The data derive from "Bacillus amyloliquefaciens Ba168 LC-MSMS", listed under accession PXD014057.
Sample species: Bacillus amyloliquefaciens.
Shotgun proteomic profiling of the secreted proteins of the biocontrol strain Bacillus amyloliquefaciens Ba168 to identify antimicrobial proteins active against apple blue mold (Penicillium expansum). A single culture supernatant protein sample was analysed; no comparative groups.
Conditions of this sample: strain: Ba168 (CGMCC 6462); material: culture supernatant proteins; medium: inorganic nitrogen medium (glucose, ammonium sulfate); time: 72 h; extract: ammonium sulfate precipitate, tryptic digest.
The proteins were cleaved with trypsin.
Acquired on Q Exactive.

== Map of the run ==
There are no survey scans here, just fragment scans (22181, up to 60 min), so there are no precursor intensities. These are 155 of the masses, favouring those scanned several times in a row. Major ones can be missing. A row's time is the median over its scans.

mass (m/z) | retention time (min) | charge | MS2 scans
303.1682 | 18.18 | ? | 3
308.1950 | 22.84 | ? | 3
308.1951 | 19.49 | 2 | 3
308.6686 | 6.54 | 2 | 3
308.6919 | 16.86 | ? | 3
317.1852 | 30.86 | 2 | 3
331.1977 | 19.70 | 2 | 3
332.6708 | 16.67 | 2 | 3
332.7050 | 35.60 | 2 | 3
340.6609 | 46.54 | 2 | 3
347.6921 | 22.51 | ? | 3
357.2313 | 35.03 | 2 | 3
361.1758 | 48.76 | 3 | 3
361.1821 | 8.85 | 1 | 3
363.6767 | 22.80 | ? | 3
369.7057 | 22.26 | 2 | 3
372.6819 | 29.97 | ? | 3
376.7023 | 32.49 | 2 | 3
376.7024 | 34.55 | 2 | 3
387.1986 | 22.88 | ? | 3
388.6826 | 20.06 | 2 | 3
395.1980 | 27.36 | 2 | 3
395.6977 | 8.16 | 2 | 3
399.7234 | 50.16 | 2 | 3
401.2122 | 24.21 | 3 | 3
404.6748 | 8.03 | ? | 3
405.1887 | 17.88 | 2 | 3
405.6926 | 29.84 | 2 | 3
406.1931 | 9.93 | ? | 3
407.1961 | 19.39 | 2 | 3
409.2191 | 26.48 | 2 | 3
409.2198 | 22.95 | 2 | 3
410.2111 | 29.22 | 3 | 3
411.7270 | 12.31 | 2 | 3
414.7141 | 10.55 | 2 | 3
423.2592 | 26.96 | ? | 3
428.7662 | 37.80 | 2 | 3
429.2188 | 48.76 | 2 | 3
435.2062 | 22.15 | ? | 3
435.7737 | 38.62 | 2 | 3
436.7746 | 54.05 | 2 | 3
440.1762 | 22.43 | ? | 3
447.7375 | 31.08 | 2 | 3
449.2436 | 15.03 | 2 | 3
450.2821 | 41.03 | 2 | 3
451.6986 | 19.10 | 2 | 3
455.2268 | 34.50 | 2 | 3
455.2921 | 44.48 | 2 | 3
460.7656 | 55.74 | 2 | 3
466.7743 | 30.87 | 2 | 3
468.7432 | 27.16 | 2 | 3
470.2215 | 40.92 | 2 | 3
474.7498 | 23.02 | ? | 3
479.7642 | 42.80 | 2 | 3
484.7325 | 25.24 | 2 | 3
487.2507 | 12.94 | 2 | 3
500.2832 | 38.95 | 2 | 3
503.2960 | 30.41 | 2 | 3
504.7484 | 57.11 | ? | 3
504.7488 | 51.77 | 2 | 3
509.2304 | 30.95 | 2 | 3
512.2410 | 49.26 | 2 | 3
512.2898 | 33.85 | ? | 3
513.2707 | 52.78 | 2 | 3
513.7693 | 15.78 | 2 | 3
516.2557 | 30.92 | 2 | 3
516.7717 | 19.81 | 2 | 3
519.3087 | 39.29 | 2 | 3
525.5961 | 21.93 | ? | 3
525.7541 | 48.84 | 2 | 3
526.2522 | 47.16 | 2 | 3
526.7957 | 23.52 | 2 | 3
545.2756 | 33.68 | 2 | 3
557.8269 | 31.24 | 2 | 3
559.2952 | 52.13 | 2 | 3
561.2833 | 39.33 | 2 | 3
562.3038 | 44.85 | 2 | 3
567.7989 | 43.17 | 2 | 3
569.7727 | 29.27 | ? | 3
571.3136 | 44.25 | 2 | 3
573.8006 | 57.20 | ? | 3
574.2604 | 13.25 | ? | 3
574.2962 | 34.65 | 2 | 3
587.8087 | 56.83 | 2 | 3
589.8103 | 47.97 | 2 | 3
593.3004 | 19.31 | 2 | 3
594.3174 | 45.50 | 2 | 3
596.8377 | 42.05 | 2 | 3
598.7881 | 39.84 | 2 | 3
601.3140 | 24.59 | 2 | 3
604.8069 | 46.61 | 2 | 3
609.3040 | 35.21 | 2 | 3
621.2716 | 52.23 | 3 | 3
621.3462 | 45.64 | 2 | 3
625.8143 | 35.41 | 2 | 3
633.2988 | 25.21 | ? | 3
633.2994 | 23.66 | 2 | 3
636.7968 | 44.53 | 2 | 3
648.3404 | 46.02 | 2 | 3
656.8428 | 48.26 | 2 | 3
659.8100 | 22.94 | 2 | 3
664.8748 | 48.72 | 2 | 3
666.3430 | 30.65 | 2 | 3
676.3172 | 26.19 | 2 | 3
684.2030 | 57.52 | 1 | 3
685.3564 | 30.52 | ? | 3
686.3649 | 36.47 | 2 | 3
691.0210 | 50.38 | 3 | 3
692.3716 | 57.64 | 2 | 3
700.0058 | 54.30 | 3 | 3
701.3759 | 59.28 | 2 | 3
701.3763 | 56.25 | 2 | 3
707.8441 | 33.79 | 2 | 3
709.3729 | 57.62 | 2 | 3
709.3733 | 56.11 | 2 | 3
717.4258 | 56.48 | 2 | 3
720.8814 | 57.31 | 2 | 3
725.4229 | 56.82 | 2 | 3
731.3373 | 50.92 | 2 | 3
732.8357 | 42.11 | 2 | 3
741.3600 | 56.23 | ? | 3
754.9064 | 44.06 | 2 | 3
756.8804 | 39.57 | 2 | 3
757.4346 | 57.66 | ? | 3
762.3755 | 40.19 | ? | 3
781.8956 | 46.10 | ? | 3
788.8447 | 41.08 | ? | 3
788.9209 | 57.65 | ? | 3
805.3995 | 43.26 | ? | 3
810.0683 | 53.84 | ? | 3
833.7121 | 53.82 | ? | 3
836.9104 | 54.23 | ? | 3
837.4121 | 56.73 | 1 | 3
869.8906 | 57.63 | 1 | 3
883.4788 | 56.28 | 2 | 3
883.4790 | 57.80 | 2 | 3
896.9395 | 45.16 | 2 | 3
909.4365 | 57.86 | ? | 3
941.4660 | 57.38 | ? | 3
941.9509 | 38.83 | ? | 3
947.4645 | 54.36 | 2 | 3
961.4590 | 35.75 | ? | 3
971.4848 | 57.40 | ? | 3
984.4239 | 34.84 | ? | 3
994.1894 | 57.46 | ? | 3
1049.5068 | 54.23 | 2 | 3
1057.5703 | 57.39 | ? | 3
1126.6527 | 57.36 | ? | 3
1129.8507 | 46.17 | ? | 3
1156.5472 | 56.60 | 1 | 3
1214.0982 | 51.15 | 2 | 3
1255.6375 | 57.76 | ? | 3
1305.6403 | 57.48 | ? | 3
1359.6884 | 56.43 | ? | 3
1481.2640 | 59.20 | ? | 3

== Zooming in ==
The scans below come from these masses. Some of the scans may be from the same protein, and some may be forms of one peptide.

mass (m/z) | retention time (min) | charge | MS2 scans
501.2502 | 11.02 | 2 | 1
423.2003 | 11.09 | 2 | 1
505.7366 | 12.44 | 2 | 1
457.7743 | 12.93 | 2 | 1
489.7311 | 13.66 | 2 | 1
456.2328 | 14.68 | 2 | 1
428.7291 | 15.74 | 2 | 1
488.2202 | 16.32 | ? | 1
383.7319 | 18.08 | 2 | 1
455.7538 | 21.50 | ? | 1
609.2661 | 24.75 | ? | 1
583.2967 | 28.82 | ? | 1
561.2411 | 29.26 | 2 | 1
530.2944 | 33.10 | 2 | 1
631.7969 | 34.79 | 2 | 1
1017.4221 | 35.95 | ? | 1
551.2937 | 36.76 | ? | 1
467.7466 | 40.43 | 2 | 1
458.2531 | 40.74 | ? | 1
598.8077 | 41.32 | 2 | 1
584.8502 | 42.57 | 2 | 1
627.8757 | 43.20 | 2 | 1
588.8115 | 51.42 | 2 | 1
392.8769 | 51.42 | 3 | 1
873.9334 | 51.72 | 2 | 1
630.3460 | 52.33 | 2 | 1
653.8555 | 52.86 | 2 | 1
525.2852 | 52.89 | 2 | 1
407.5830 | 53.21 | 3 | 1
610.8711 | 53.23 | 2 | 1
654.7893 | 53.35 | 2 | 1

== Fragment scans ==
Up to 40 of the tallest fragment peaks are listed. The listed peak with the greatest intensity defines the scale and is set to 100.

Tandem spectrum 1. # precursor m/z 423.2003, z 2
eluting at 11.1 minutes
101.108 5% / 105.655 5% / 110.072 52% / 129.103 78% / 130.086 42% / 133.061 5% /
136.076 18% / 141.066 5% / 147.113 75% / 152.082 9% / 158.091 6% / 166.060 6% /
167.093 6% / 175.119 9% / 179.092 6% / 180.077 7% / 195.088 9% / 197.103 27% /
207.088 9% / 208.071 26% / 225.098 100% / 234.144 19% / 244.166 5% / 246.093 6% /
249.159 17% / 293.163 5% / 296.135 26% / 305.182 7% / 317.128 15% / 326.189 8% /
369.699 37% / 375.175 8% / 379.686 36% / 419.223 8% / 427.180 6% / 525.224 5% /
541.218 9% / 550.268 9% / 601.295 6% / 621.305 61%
Ranked matches:
- SHAMNASK [high]
Ion assignments: 101.108: Imm-K, 110.072: Imm-H, 129.103: y1-H2O, 130.086: y1-NH3, 147.113: y1, 197.103: a2, 207.088: b2-H2O, 225.098: b2, 234.144: y2, 246.093: internal MN, 296.135: b3, 305.182: y3, 317.128: internal AMN, 379.686: y7(2+), 419.223: y4, 427.180: b4, 541.218: b5, 550.268: y5, 621.305: y6

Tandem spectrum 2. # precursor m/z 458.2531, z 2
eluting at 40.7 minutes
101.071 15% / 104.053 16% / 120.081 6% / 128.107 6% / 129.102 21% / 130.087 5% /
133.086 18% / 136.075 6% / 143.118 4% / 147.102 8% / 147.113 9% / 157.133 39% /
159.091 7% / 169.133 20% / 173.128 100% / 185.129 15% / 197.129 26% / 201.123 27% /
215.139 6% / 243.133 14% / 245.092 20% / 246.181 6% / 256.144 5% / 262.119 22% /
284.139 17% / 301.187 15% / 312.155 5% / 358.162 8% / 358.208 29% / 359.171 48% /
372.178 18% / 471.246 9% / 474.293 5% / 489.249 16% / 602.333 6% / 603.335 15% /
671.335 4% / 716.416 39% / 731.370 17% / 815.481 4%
Ranked matches:
- ALEIMGPGK [high]
Ion assignments: 104.053: Imm-M, 129.102: y1-H2O, 130.087: y1-NH3, 147.113: y1, 157.133: a2, 185.129: b2, 301.187: y3, 358.208: y4, 489.249: y5, 602.333: y6, 731.370: y7

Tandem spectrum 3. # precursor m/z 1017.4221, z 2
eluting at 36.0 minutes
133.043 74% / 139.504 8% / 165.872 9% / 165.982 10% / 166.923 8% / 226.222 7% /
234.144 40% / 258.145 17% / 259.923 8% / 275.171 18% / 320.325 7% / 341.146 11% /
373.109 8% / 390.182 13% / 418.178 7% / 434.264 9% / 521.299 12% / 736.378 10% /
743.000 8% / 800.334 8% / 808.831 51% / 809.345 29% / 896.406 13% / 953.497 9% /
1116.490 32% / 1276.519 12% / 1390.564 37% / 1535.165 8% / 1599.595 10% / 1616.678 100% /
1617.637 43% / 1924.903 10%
Ranked matches:
- SGLC[Carbamidomethyl]PENC[Carbamidomethyl]GYC[Carbamidomethyl]SQSSISK [high]
Ion assignments: 133.043: Imm-C(cam), 234.144: y2, 258.145: b3, 341.146: internal PEN, 418.178: b4, 434.264: y4, 521.299: y5, 736.378: y7, 800.334: y14-NH3(2+), 808.831: y14(2+), 896.406: y8, 1116.490: y10, 1276.519: y11, 1390.564: y12, 1616.678: y14

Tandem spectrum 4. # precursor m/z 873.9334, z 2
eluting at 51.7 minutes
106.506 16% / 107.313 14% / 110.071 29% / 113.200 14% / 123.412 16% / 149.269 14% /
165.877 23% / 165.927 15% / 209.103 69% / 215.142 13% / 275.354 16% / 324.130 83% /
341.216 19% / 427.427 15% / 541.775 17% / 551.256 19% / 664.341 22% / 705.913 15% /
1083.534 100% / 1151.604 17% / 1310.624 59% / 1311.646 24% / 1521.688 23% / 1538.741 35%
Ranked matches:
- AHDLNIGTYC[Carbamidomethyl]IVASGR [fairly high]
Ion assignments: 110.071: Imm-H, 209.103: b2, 324.130: b3, 341.216: internal LNI, 551.256: b5, 664.341: b6, 1083.534: y10

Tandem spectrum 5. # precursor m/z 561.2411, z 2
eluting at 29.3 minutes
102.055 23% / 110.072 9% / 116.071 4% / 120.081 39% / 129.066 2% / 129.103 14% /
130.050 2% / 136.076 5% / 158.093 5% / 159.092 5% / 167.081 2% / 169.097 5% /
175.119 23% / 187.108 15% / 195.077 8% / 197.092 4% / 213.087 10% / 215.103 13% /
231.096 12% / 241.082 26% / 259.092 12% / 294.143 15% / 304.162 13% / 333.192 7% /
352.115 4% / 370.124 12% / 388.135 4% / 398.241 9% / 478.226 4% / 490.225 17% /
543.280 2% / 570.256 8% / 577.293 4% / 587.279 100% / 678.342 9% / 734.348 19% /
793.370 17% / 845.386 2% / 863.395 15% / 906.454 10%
Ranked matches:
- EEEFPGEER [high]
Ion assignments: 102.055: a1, 120.081: Imm-F, 158.093: y1-NH3, 175.119: y1, 231.096: a2, 241.082: b2-H2O, 259.092: b2, 294.143: y5(2+), 304.162: y2, 370.124: b3-H2O, 388.135: b3, 490.225: y4, 570.256: y5-NH3, 587.279: y5, 734.348: y6, 845.386: y7-H2O, 863.395: y7

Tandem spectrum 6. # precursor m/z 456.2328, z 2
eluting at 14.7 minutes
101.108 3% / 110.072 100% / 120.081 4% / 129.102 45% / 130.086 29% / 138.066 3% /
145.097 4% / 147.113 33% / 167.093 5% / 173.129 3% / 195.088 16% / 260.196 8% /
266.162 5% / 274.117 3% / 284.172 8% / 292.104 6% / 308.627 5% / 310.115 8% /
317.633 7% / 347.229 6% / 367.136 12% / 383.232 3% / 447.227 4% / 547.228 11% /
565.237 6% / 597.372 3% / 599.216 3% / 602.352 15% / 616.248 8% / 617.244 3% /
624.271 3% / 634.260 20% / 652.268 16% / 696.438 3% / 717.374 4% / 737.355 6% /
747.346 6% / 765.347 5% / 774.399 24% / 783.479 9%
Ranked matches:
- HGDGPTSLK [high]
Ion assignments: 101.108: Imm-K, 110.072: Imm-H, 129.102: y1-H2O, 130.086: y1-NH3, 147.113: y1, 167.093: a2, 195.088: b2, 260.196: y2, 274.117: b6-H2O(2+), 292.104: b3-H2O, 310.115: b3, 317.633: b7-H2O(2+), 347.229: y3, 367.136: b4, 447.227: precursor-H2O(2+), 547.228: b6-H2O, 565.237: b6, 602.352: y6, 624.271: a7, 634.260: b7-H2O, 652.268: b7, 717.374: y7, 737.355: a8, 747.346: b8-H2O, 765.347: b8, 774.399: y8

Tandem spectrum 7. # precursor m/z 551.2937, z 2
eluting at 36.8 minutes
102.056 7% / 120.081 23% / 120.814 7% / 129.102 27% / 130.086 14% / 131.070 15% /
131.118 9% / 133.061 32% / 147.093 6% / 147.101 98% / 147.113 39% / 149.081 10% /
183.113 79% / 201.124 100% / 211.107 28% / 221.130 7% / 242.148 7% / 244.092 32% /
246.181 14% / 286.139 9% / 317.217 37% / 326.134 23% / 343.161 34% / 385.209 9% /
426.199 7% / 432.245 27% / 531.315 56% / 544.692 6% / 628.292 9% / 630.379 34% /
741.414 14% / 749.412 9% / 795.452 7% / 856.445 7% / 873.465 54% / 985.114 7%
Ranked matches:
- EVDQVVDAVK [high]
Ion assignments: 102.056: a1, 129.102: y1-H2O, 130.086: y1-NH3, 147.113: y1, 201.124: a2, 211.107: b2-H2O, 244.092: internal DQ, 246.181: y2, 286.139: internal VDA, 317.217: y3, 326.134: b3-H2O, 343.161: internal VDQ, 385.209: internal VVDA, 432.245: y4, 531.315: y5, 630.379: y6, 741.414: y7-NH3, 856.445: y8-NH3, 873.465: y8

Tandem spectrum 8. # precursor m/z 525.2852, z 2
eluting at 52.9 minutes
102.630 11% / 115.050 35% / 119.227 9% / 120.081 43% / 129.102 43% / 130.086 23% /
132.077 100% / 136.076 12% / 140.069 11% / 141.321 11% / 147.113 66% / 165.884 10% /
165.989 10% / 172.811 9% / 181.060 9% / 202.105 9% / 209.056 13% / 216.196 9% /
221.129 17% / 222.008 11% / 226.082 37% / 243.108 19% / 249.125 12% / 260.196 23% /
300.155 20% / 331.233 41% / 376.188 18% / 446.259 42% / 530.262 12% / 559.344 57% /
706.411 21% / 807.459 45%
Ranked matches:
- NQTFLDAIK [high]
Ion assignments: 120.081: Imm-F, 129.102: y1-H2O, 130.086: y1-NH3, 147.113: y1, 221.129: internal TF-CO, 226.082: b2-NH3, 243.108: b2, 249.125: internal TF, 260.196: y2, 300.155: internal LDA, 331.233: y3, 376.188: internal FLD, 446.259: y4, 559.344: y5, 706.411: y6, 807.459: y7

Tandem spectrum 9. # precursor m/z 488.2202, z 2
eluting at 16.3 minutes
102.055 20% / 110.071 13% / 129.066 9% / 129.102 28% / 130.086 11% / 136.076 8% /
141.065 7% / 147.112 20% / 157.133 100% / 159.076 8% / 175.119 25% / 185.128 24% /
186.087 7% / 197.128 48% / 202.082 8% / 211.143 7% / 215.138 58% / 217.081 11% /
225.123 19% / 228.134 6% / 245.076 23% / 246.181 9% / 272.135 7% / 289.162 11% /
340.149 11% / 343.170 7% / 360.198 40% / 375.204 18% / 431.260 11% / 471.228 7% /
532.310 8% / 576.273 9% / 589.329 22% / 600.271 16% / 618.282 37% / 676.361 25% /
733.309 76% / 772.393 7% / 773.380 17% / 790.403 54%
Ranked matches:
- ELDEEANR [high]
Ion assignments: 102.055: a1, 175.119: y1, 215.138: a2, 225.123: b2-H2O, 272.135: y2-NH3, 289.162: y2, 340.149: b3-H2O, 343.170: y3-NH3, 360.198: y3, 471.228: y4-H2O, 600.271: y5-H2O, 618.282: y5, 733.309: y6

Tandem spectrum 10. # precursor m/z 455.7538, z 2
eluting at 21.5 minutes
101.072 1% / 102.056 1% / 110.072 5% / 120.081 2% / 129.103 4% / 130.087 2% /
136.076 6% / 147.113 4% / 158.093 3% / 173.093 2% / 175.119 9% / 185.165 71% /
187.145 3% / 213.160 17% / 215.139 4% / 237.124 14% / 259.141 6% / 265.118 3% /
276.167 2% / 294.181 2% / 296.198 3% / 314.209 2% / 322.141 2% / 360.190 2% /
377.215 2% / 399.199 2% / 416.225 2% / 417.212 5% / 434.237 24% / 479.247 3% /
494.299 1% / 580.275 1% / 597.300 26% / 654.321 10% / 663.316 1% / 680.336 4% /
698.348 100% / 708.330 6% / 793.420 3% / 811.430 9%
Ranked matches:
- VITYGTTR [high]
Ion assignments: 136.076: Imm-Y, 158.093: y1-NH3, 175.119: y1, 185.165: a2, 187.145: internal IT-CO, 213.160: b2, 215.139: internal IT, 237.124: internal TY-CO, 259.141: y2-NH3, 265.118: internal TY, 276.167: y2, 296.198: b3-H2O, 314.209: b3, 322.141: internal TYG, 360.190: y3-NH3, 377.215: y3, 416.225: y4-H2O, 417.212: y4-NH3, 434.237: y4, 580.275: y5-NH3, 597.300: y5, 680.336: y6-H2O, 698.348: y6, 793.420: y7-H2O, 811.430: y7

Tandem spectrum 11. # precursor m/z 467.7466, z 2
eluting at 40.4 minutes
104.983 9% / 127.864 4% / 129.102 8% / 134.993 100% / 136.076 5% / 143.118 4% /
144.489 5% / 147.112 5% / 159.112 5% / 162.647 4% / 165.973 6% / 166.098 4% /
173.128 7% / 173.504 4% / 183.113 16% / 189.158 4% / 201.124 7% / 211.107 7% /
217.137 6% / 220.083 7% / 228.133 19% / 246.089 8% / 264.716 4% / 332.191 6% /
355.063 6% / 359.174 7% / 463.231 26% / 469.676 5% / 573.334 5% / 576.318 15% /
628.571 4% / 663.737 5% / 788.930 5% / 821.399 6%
Ranked matches:
- LNMIMNAK [high]
Ion assignments: 129.102: y1-H2O, 147.112: y1, 201.124: y2-NH3, 211.107: b2-NH3, 228.133: b2, 332.191: y3, 359.174: b3, 463.231: y4, 576.318: y5, 821.399: y7

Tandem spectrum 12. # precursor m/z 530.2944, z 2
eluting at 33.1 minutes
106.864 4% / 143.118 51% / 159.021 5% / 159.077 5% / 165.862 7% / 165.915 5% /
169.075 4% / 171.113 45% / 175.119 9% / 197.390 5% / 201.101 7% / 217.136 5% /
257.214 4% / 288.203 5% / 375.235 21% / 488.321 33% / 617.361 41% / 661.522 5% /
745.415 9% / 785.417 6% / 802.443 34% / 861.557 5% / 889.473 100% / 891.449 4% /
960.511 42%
Ranked matches:
- VASGQELSLR [high]
Ion assignments: 143.118: a2, 159.077: internal AS, 171.113: b2, 175.119: y1, 288.203: y2, 375.235: y3, 488.321: y4, 617.361: y5, 745.415: y6, 785.417: y7-NH3, 802.443: y7, 889.473: y8, 960.511: y9

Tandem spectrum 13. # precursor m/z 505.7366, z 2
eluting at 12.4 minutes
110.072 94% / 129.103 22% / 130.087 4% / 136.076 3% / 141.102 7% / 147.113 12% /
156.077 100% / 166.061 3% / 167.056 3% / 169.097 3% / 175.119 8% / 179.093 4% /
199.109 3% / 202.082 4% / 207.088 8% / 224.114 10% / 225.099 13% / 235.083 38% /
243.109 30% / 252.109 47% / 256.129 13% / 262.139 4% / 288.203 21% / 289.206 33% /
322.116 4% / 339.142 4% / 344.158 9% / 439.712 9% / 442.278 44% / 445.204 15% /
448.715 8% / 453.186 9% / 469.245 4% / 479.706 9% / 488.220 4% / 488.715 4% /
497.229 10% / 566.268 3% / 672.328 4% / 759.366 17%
Ranked matches:
- NHSNITTSH [high]
Ion assignments: 110.072: Imm-H, 156.077: y1, 202.082: internal SN, 224.114: a2, 225.099: y2-H2O, 235.083: b2-NH3, 243.109: y2, 252.109: b2, 322.116: b3-NH3, 339.142: b3, 344.158: y3, 439.712: y8-H2O(2+), 445.204: y4, 448.715: y8(2+), 453.186: b4, 497.229: precursor-NH3(2+), 566.268: b5, 672.328: y6, 759.366: y7

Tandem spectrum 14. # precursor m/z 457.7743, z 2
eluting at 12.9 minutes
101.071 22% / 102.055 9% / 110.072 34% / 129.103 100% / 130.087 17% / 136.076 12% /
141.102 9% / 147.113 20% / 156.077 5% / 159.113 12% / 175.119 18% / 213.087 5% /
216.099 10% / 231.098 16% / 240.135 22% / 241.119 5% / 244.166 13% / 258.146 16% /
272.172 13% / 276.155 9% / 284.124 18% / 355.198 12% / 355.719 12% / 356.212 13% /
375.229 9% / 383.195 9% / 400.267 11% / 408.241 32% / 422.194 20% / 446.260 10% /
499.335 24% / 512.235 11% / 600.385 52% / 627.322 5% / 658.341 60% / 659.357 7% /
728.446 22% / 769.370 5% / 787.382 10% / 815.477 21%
Ranked matches:
- VSQTVKPR [high]
Ion assignments: 101.071: Imm-Q, 159.113: a2, 175.119: y1, 272.172: y2, 355.719: y6-H2O(2+), 356.212: y6-NH3(2+), 400.267: y3, 408.241: y7(2+), 499.335: y4, 600.385: y5, 728.446: y6, 815.477: y7

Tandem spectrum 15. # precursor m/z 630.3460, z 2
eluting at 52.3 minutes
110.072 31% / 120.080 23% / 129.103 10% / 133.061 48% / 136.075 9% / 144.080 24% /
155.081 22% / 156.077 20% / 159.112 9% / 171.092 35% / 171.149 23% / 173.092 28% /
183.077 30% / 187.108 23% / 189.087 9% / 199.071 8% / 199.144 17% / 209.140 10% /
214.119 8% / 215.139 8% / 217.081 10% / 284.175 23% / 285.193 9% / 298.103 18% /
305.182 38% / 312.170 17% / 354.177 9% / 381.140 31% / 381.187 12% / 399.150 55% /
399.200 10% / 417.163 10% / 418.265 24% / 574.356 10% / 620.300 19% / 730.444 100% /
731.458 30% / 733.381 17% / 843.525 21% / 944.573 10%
Ranked matches:
- EADTIVGGVLSAK [high]
Ion assignments: 129.103: y1-H2O, 173.092: a2, 183.077: b2-H2O, 214.119: internal VGG, 298.103: b3-H2O, 305.182: y3, 399.150: b4-H2O, 417.163: b4, 418.265: y4, 574.356: y6, 730.444: y8, 843.525: y9, 944.573: y10

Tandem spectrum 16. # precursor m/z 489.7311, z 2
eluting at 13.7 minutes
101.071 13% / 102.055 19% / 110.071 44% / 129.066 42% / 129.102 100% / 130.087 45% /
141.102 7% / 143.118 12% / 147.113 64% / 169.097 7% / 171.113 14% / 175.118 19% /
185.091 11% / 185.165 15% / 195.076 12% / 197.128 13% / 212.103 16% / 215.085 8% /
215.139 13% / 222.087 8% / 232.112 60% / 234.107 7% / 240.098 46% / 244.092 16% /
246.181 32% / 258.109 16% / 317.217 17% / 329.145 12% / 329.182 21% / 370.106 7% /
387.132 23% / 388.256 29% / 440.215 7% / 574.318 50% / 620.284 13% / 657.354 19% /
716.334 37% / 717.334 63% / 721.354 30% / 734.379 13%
Ranked matches:
- EQM[Oxidation]GEAAVK [high]
Ion assignments: 101.071: Imm-Q, 102.055: a1, 129.102: y1-H2O, 130.087: y1-NH3, 147.113: y1, 240.098: b2-H2O, 246.181: y2, 258.109: b2, 317.217: y3, 329.145: internal GEAA, 387.132: b3-H2O, 388.256: y4, 574.318: y6, 657.354: y7-CH4SO, 721.354: y7

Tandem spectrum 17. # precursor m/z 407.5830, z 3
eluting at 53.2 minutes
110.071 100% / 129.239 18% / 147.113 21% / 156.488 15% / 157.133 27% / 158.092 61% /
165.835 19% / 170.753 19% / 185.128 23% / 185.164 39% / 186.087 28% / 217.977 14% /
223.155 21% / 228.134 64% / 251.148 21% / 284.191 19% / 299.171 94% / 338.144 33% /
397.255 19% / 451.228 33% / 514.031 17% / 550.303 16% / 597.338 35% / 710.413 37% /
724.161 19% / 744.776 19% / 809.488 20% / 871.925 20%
Ranked matches:
- INAIVLAEHLK [high]
Ion assignments: 110.071: Imm-H, 147.113: y1, 157.133: internal AI-CO, 158.092: internal NA-CO, 185.128: internal AI, 186.087: internal NA, 223.155: internal HL-CO, 228.134: b2, 251.148: internal HL, 299.171: b3, 338.144: internal AEH, 397.255: y3, 451.228: internal LAEH, 597.338: y5, 710.413: y6, 809.488: y7

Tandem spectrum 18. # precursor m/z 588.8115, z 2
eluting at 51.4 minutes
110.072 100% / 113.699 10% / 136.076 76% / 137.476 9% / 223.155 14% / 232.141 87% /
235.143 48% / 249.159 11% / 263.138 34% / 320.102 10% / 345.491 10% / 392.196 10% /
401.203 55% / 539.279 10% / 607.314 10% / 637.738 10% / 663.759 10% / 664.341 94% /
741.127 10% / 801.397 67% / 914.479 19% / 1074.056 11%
Ranked matches:
- VYIHGFLDGR [high]
Ion assignments: 110.072: Imm-H, 136.076: Imm-Y, 232.141: y2, 235.143: a2, 263.138: b2, 392.196: y7-H2O(2+), 401.203: y7(2+), 539.279: y9(2+), 607.314: y5, 664.341: y6, 801.397: y7, 914.479: y8

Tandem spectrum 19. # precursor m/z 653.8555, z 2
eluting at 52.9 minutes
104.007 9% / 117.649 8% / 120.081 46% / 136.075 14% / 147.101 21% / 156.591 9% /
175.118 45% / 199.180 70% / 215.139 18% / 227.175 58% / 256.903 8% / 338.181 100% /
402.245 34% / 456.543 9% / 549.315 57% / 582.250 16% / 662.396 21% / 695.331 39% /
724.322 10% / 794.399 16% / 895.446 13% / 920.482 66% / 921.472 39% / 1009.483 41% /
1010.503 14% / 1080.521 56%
Ranked matches:
- LLANTVIEDYR [high]
Ion assignments: 136.075: Imm-Y, 175.118: y1, 199.180: a2, 227.175: b2, 338.181: y2, 582.250: y4, 695.331: y5, 794.399: y6, 895.446: y7, 1009.483: y8, 1080.521: y9

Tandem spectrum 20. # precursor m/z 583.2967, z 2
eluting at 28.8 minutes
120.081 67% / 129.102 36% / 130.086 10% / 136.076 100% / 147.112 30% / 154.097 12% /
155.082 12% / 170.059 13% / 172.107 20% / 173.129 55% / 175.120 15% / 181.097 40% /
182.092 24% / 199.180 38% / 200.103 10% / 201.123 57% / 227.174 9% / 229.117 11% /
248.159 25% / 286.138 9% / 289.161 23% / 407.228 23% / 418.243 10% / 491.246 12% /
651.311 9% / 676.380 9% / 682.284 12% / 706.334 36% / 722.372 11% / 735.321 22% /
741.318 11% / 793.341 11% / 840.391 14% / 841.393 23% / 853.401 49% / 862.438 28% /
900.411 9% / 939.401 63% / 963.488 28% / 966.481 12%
Ranked matches:
- QAIFSQQDTK [high]
Ion assignments: 120.081: Imm-F, 129.102: y1-H2O, 130.086: y1-NH3, 147.112: y1, 172.107: a2, 182.092: b2-H2O, 200.103: b2, 248.159: y2, 491.246: y4, 706.334: y6, 853.401: y7, 900.411: b8-H2O, 966.481: y8

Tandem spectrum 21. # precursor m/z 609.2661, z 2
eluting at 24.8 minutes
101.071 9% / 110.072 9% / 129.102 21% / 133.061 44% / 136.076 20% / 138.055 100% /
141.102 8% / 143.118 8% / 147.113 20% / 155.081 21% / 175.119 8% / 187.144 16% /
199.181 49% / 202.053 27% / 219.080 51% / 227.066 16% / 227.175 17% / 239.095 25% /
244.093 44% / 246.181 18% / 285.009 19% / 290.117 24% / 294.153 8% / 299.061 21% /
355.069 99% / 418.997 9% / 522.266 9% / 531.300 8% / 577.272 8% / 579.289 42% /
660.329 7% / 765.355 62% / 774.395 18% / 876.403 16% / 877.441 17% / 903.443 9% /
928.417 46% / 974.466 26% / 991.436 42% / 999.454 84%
Ranked matches:
- AM[Oxidation]AYGEGPSYR [high]
Ion assignments: 136.076: Imm-Y, 155.081: b2-CH4SO, 175.119: y1, 219.080: b2, 244.093: internal GEG, 290.117: b3, 522.266: y4, 577.272: precursor-CH4SO(2+), 579.289: y5, 765.355: y7, 928.417: y8, 999.454: y9

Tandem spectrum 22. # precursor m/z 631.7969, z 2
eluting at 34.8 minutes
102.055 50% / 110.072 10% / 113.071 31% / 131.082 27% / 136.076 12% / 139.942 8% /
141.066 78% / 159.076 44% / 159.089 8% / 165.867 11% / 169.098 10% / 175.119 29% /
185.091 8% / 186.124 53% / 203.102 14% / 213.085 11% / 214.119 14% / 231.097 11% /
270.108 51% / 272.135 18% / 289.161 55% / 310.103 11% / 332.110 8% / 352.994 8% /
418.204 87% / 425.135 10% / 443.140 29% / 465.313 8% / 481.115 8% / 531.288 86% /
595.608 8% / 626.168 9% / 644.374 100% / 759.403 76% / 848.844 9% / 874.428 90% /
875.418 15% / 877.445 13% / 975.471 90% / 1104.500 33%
Ranked matches:
- GTETDDLIENR [high]
Ion assignments: 102.055: Imm-E, 131.082: a2, 141.066: b2-H2O, 159.076: b2, 175.119: y1, 203.102: internal TE-CO, 213.085: internal TE-H2O, 231.097: internal TE, 270.108: b3-H2O, 272.135: y2-NH3, 289.161: y2, 332.110: internal TDD, 418.204: y3, 531.288: y4, 644.374: y5, 759.403: y6, 874.428: y7, 975.471: y8, 1104.500: y9

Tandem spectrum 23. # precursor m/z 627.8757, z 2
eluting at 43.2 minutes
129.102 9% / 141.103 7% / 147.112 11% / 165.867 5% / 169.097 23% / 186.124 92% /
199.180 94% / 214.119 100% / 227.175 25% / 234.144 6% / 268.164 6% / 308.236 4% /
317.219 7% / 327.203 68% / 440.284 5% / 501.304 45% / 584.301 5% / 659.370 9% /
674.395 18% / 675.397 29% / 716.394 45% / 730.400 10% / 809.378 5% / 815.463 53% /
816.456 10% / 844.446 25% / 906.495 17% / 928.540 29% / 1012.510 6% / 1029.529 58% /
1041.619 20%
Ranked matches:
- NVIIVGGTPAVSK [high]
Ion assignments: 129.102: y1-H2O, 141.103: internal PA-CO, 147.112: y1, 169.097: internal PA, 186.124: a2, 199.180: internal II-CO, 214.119: b2, 227.175: internal II, 234.144: y2, 268.164: internal PAV, 327.203: b3, 440.284: b4, 501.304: y5, 659.370: y7, 716.394: y8, 815.463: y9, 928.540: y10, 1041.619: y11

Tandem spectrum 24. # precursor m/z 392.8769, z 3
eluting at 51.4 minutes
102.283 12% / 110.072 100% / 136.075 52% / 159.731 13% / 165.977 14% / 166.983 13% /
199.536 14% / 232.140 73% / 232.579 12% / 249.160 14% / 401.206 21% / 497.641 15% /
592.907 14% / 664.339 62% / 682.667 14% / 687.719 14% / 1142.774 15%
Same neutral mass as scan 18, at another charge and at about the same time. Recurring here: scan 18's y2, y6 and y7(2+).
Ranked matches:
- VYIHGFLDGR [fairly high]
Ion assignments: 110.072: Imm-H, 136.075: Imm-Y, 232.140: y2, 401.206: y7(2+), 664.339: y6

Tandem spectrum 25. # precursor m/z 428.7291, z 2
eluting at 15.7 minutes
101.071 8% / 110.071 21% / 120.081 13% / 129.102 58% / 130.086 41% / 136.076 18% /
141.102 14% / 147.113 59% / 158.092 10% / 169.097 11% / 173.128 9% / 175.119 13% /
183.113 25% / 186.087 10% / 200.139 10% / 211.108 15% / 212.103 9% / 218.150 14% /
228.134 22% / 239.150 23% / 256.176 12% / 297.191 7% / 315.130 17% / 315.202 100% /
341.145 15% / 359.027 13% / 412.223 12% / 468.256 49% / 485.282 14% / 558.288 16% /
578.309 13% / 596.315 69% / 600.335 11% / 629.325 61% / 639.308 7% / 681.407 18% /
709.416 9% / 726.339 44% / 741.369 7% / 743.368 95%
Ranked matches:
- INAENPAK [high]
Ion assignments: 129.102: y1-H2O, 130.086: y1-NH3, 141.102: internal PA-CO, 147.113: y1, 158.092: internal NA-CO, 169.097: internal PA, 186.087: internal NA, 200.139: a2, 211.108: b2-NH3, 212.103: internal NP, 218.150: y2, 228.134: b2, 297.191: y3-H2O, 315.130: internal NAE, 315.202: y3, 341.145: internal ENP, 412.223: y4-NH3, 558.288: y5, 629.325: y6, 639.308: b6, 726.339: y7-NH3, 743.368: y7

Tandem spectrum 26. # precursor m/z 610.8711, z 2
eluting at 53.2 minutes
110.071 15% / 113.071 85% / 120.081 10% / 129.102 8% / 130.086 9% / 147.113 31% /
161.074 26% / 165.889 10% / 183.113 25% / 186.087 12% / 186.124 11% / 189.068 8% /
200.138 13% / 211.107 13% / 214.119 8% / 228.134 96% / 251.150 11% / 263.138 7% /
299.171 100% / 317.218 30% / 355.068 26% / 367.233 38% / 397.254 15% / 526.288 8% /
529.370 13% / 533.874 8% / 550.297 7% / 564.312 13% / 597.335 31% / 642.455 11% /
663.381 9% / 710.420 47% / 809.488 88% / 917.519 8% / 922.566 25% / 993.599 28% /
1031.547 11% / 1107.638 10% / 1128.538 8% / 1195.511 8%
The same neutral mass as scan 17, at another charge and at about the same time. Shared peaks include scan 17's b2, b3, y1, y3, y5, y6 and y7.
Ranked matches:
- INAIVLAEHLK [high]
Ion assignments: 110.071: Imm-H, 129.102: y1-H2O, 130.086: y1-NH3, 147.113: y1, 186.087: internal NA, 200.138: a2, 211.107: b2-NH3, 228.134: b2, 251.150: internal HL, 299.171: b3, 397.254: y3, 597.335: y5, 710.420: y6, 809.488: y7, 922.566: y8, 993.599: y9, 1107.638: y10

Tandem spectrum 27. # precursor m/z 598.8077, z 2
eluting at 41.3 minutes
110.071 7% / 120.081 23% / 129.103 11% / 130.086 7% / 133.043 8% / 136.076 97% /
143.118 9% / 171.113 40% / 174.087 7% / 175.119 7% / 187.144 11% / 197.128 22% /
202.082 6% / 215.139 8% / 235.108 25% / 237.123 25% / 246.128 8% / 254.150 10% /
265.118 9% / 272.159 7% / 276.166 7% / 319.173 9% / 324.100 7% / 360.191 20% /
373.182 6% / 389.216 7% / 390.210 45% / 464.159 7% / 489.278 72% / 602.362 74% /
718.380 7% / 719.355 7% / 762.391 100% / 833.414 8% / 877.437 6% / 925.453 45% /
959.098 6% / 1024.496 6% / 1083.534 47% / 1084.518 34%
Ranked matches:
- IGTYC[Carbamidomethyl]IVASGR [high]
Ion assignments: 133.043: Imm-C(cam), 136.076: Imm-Y, 143.118: a2, 171.113: b2, 175.119: y1, 237.123: internal TY-CO, 254.150: b3-H2O, 265.118: internal TY, 272.159: b3, 319.173: y3, 324.100: internal YC[Carbamidomethyl], 373.182: y4-NH3, 390.210: y4, 489.278: y5, 602.362: y6, 762.391: y7, 925.453: y8, 1083.534: y10

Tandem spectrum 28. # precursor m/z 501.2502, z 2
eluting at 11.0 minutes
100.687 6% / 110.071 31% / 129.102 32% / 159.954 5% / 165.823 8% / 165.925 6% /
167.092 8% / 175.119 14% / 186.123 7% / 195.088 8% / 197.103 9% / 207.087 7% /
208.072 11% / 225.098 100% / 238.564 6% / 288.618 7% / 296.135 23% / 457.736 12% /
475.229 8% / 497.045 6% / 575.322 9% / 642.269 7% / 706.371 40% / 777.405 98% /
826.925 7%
Against scan 1, the neutral mass is about 156.10 Da heavier. Recurring here: that scan's b2 and b3. Shifted by that mass, divided by the ion's charge: scan 1's y4 to 575.322 (y5 here), y5 to 706.371 (y6 here), y6 to 777.405 (y7 here), y7(2+) to 457.736 (y8(2+) here).
Ranked matches:
- SHAMNASKR [high]
Ion assignments: 110.071: Imm-H, 175.119: y1, 197.103: a2, 207.087: b2-H2O, 225.098: b2, 296.135: b3, 457.736: y8(2+), 575.322: y5, 706.371: y6, 777.405: y7

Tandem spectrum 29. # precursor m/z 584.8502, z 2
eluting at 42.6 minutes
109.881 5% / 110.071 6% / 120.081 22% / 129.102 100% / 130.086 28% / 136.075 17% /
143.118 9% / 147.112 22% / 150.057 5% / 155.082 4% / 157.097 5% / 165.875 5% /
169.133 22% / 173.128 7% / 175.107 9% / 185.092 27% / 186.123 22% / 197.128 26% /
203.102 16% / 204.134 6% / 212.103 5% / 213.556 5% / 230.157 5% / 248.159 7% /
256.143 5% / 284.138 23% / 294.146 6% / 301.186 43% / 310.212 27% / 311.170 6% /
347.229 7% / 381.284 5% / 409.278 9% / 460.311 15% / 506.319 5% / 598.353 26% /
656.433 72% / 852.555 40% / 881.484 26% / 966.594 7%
Ranked matches:
- TTNPVPVIVTK [high]
Ion assignments: 129.102: y1-H2O, 130.086: y1-NH3, 147.112: y1, 175.107: a2, 185.092: b2-H2O, 203.102: b2, 248.159: y2, 310.212: internal PVI, 311.170: internal NPV, 347.229: y3, 409.278: internal VPVI, 460.311: y4, 656.433: y6, 852.555: y8, 966.594: y9

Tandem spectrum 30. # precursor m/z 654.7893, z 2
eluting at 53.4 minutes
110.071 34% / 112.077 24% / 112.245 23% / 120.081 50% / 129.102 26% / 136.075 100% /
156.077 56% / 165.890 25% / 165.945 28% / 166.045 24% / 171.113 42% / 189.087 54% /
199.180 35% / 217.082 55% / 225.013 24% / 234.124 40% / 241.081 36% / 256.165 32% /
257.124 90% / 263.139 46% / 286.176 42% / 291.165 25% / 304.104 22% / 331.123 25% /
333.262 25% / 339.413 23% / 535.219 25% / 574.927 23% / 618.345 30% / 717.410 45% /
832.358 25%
Ranked matches:
- SENFGC[Carbamidomethyl]LMITH [high]
Ion assignments: 110.071: Imm-H, 120.081: Imm-F, 156.077: y1, 189.087: a2, 217.082: b2, 257.124: y2, 331.123: b3, 535.219: b5

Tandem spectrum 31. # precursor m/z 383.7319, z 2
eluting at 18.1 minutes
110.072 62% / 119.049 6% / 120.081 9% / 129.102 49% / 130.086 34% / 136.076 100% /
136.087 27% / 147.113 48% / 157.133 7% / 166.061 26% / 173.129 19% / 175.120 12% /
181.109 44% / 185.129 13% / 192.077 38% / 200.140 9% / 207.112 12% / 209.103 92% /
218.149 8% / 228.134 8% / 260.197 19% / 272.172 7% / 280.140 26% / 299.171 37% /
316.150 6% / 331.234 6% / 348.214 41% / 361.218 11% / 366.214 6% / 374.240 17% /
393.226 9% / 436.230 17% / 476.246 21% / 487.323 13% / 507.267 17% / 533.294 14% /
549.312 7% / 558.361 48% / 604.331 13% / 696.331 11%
Ranked matches:
- HLNAAIK [very low]
Ion assignments: 110.072: Imm-H, 129.102: y1-H2O, 130.086: y1-NH3, 147.113: y1, 260.197: y2, 299.171: internal LNA, 331.234: y3, 436.230: b4, 507.267: b5

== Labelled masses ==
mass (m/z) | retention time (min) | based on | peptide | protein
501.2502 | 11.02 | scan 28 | SHAMNASKR | rpmB
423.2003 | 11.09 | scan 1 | SHAMNASK | rpmB
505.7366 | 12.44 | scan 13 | NHSNITTSH | bioB
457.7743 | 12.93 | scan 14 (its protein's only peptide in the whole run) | VSQTVKPR | yycH (rests on one peptide)
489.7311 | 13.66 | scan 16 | EQM[Oxidation]GEAAVK | accC
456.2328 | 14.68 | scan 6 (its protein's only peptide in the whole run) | HGDGPTSLK | cymR (rests on one peptide)
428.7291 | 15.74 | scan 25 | INAENPAK | accC
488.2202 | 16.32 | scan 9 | ELDEEANR | SrfAC (A0A1J0F5W1)
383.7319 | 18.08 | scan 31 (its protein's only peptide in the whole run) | HLNAAIK (only a guess) | Spore coat protein (A0AAP3YEM5), if the peptide is right (rests on one peptide)
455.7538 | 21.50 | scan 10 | VITYGTTR | accC
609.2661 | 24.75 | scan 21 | AM[Oxidation]AYGEGPSYR | gpmI
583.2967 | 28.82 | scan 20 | QAIFSQQDTK | gmk
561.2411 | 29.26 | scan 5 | EEEFPGEER | gpmI
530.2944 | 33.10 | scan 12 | VASGQELSLR | accC
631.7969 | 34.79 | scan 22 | GTETDDLIENR | gmk
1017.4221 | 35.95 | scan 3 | SGLC[Carbamidomethyl]PENC[Carbamidomethyl]GYC[Carbamidomethyl]SQSSISK | bioB
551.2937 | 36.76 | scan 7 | EVDQVVDAVK | bioB
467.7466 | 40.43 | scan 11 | LNMIMNAK | bioB
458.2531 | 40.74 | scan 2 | ALEIMGPGK | SrfAC (A0A1J0F5W1)
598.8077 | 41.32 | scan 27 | IGTYC[Carbamidomethyl]IVASGR | bioB
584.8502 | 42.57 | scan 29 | TTNPVPVIVTK | gpmI
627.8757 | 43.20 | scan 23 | NVIIVGGTPAVSK | N-acetylmuramoyl-L-alanine amidase (A0AAP7TBL9)
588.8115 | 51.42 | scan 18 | VYIHGFLDGR | gpmI
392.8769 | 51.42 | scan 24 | VYIHGFLDGR | gpmI
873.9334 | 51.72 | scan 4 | AHDLNIGTYC[Carbamidomethyl]IVASGR | bioB
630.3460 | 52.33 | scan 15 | EADTIVGGVLSAK | N-acetylmuramoyl-L-alanine amidase (A0AAP7TBL9)
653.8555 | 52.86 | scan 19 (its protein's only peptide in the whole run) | LLANTVIEDYR | purS (rests on one peptide)
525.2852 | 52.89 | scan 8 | NQTFLDAIK | gpmI
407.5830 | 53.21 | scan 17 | INAIVLAEHLK | gmk
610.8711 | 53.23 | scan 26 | INAIVLAEHLK | gmk
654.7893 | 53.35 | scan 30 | SENFGC[Carbamidomethyl]LMITH | sufC

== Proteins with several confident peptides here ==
- Scans 1 and 28: 2 peptides of Large ribosomal subunit protein bL28 (rpmB, A0A0D7XWI5). These scans cover residues 19-27 of its 62 residues.
- Scans 2 and 9: 2 peptides of SrfAC (A0A1J0F5W1). These scans cover residues 494-501 and 740-748 of its 1278 residues.
- Scans 3, 4, 7, 11, 13 and 27: 6 peptides of Biotin synthase (bioB, Q70JZ1). These scans cover residues 54-79, 100-115, 121-130 and 173-181 of its 339 residues.
- Scans 5, 8, 18, 21, 24 and 29: 5 peptides of 2,3-bisphosphoglycerate-independent phosphoglycerate mutase (gpmI, A0A9Q3QHU3). These scans cover residues 94-102, 144-153, 204-214, 349-357 and 463-473 of its 511 residues.
- Scans 10, 12, 16 and 25: 4 peptides of Biotin carboxylase (accC, A0A9Q3QGE3). These scans cover residues 253-261, 316-325, 340-347 and 390-397 of its 450 residues.
- Scans 15 and 23: 2 peptides of N-acetylmuramoyl-L-alanine amidase (BKP66_08025, A0AAP7TBL9). These scans cover residues 102-114 and 255-267 of its 496 residues.
- Scans 17, 20, 22 and 26: 3 peptides of Guanylate kinase (gmk, A0A9Q3LDE5). These scans cover residues 23-32, 139-149 and 179-189 of its 204 residues.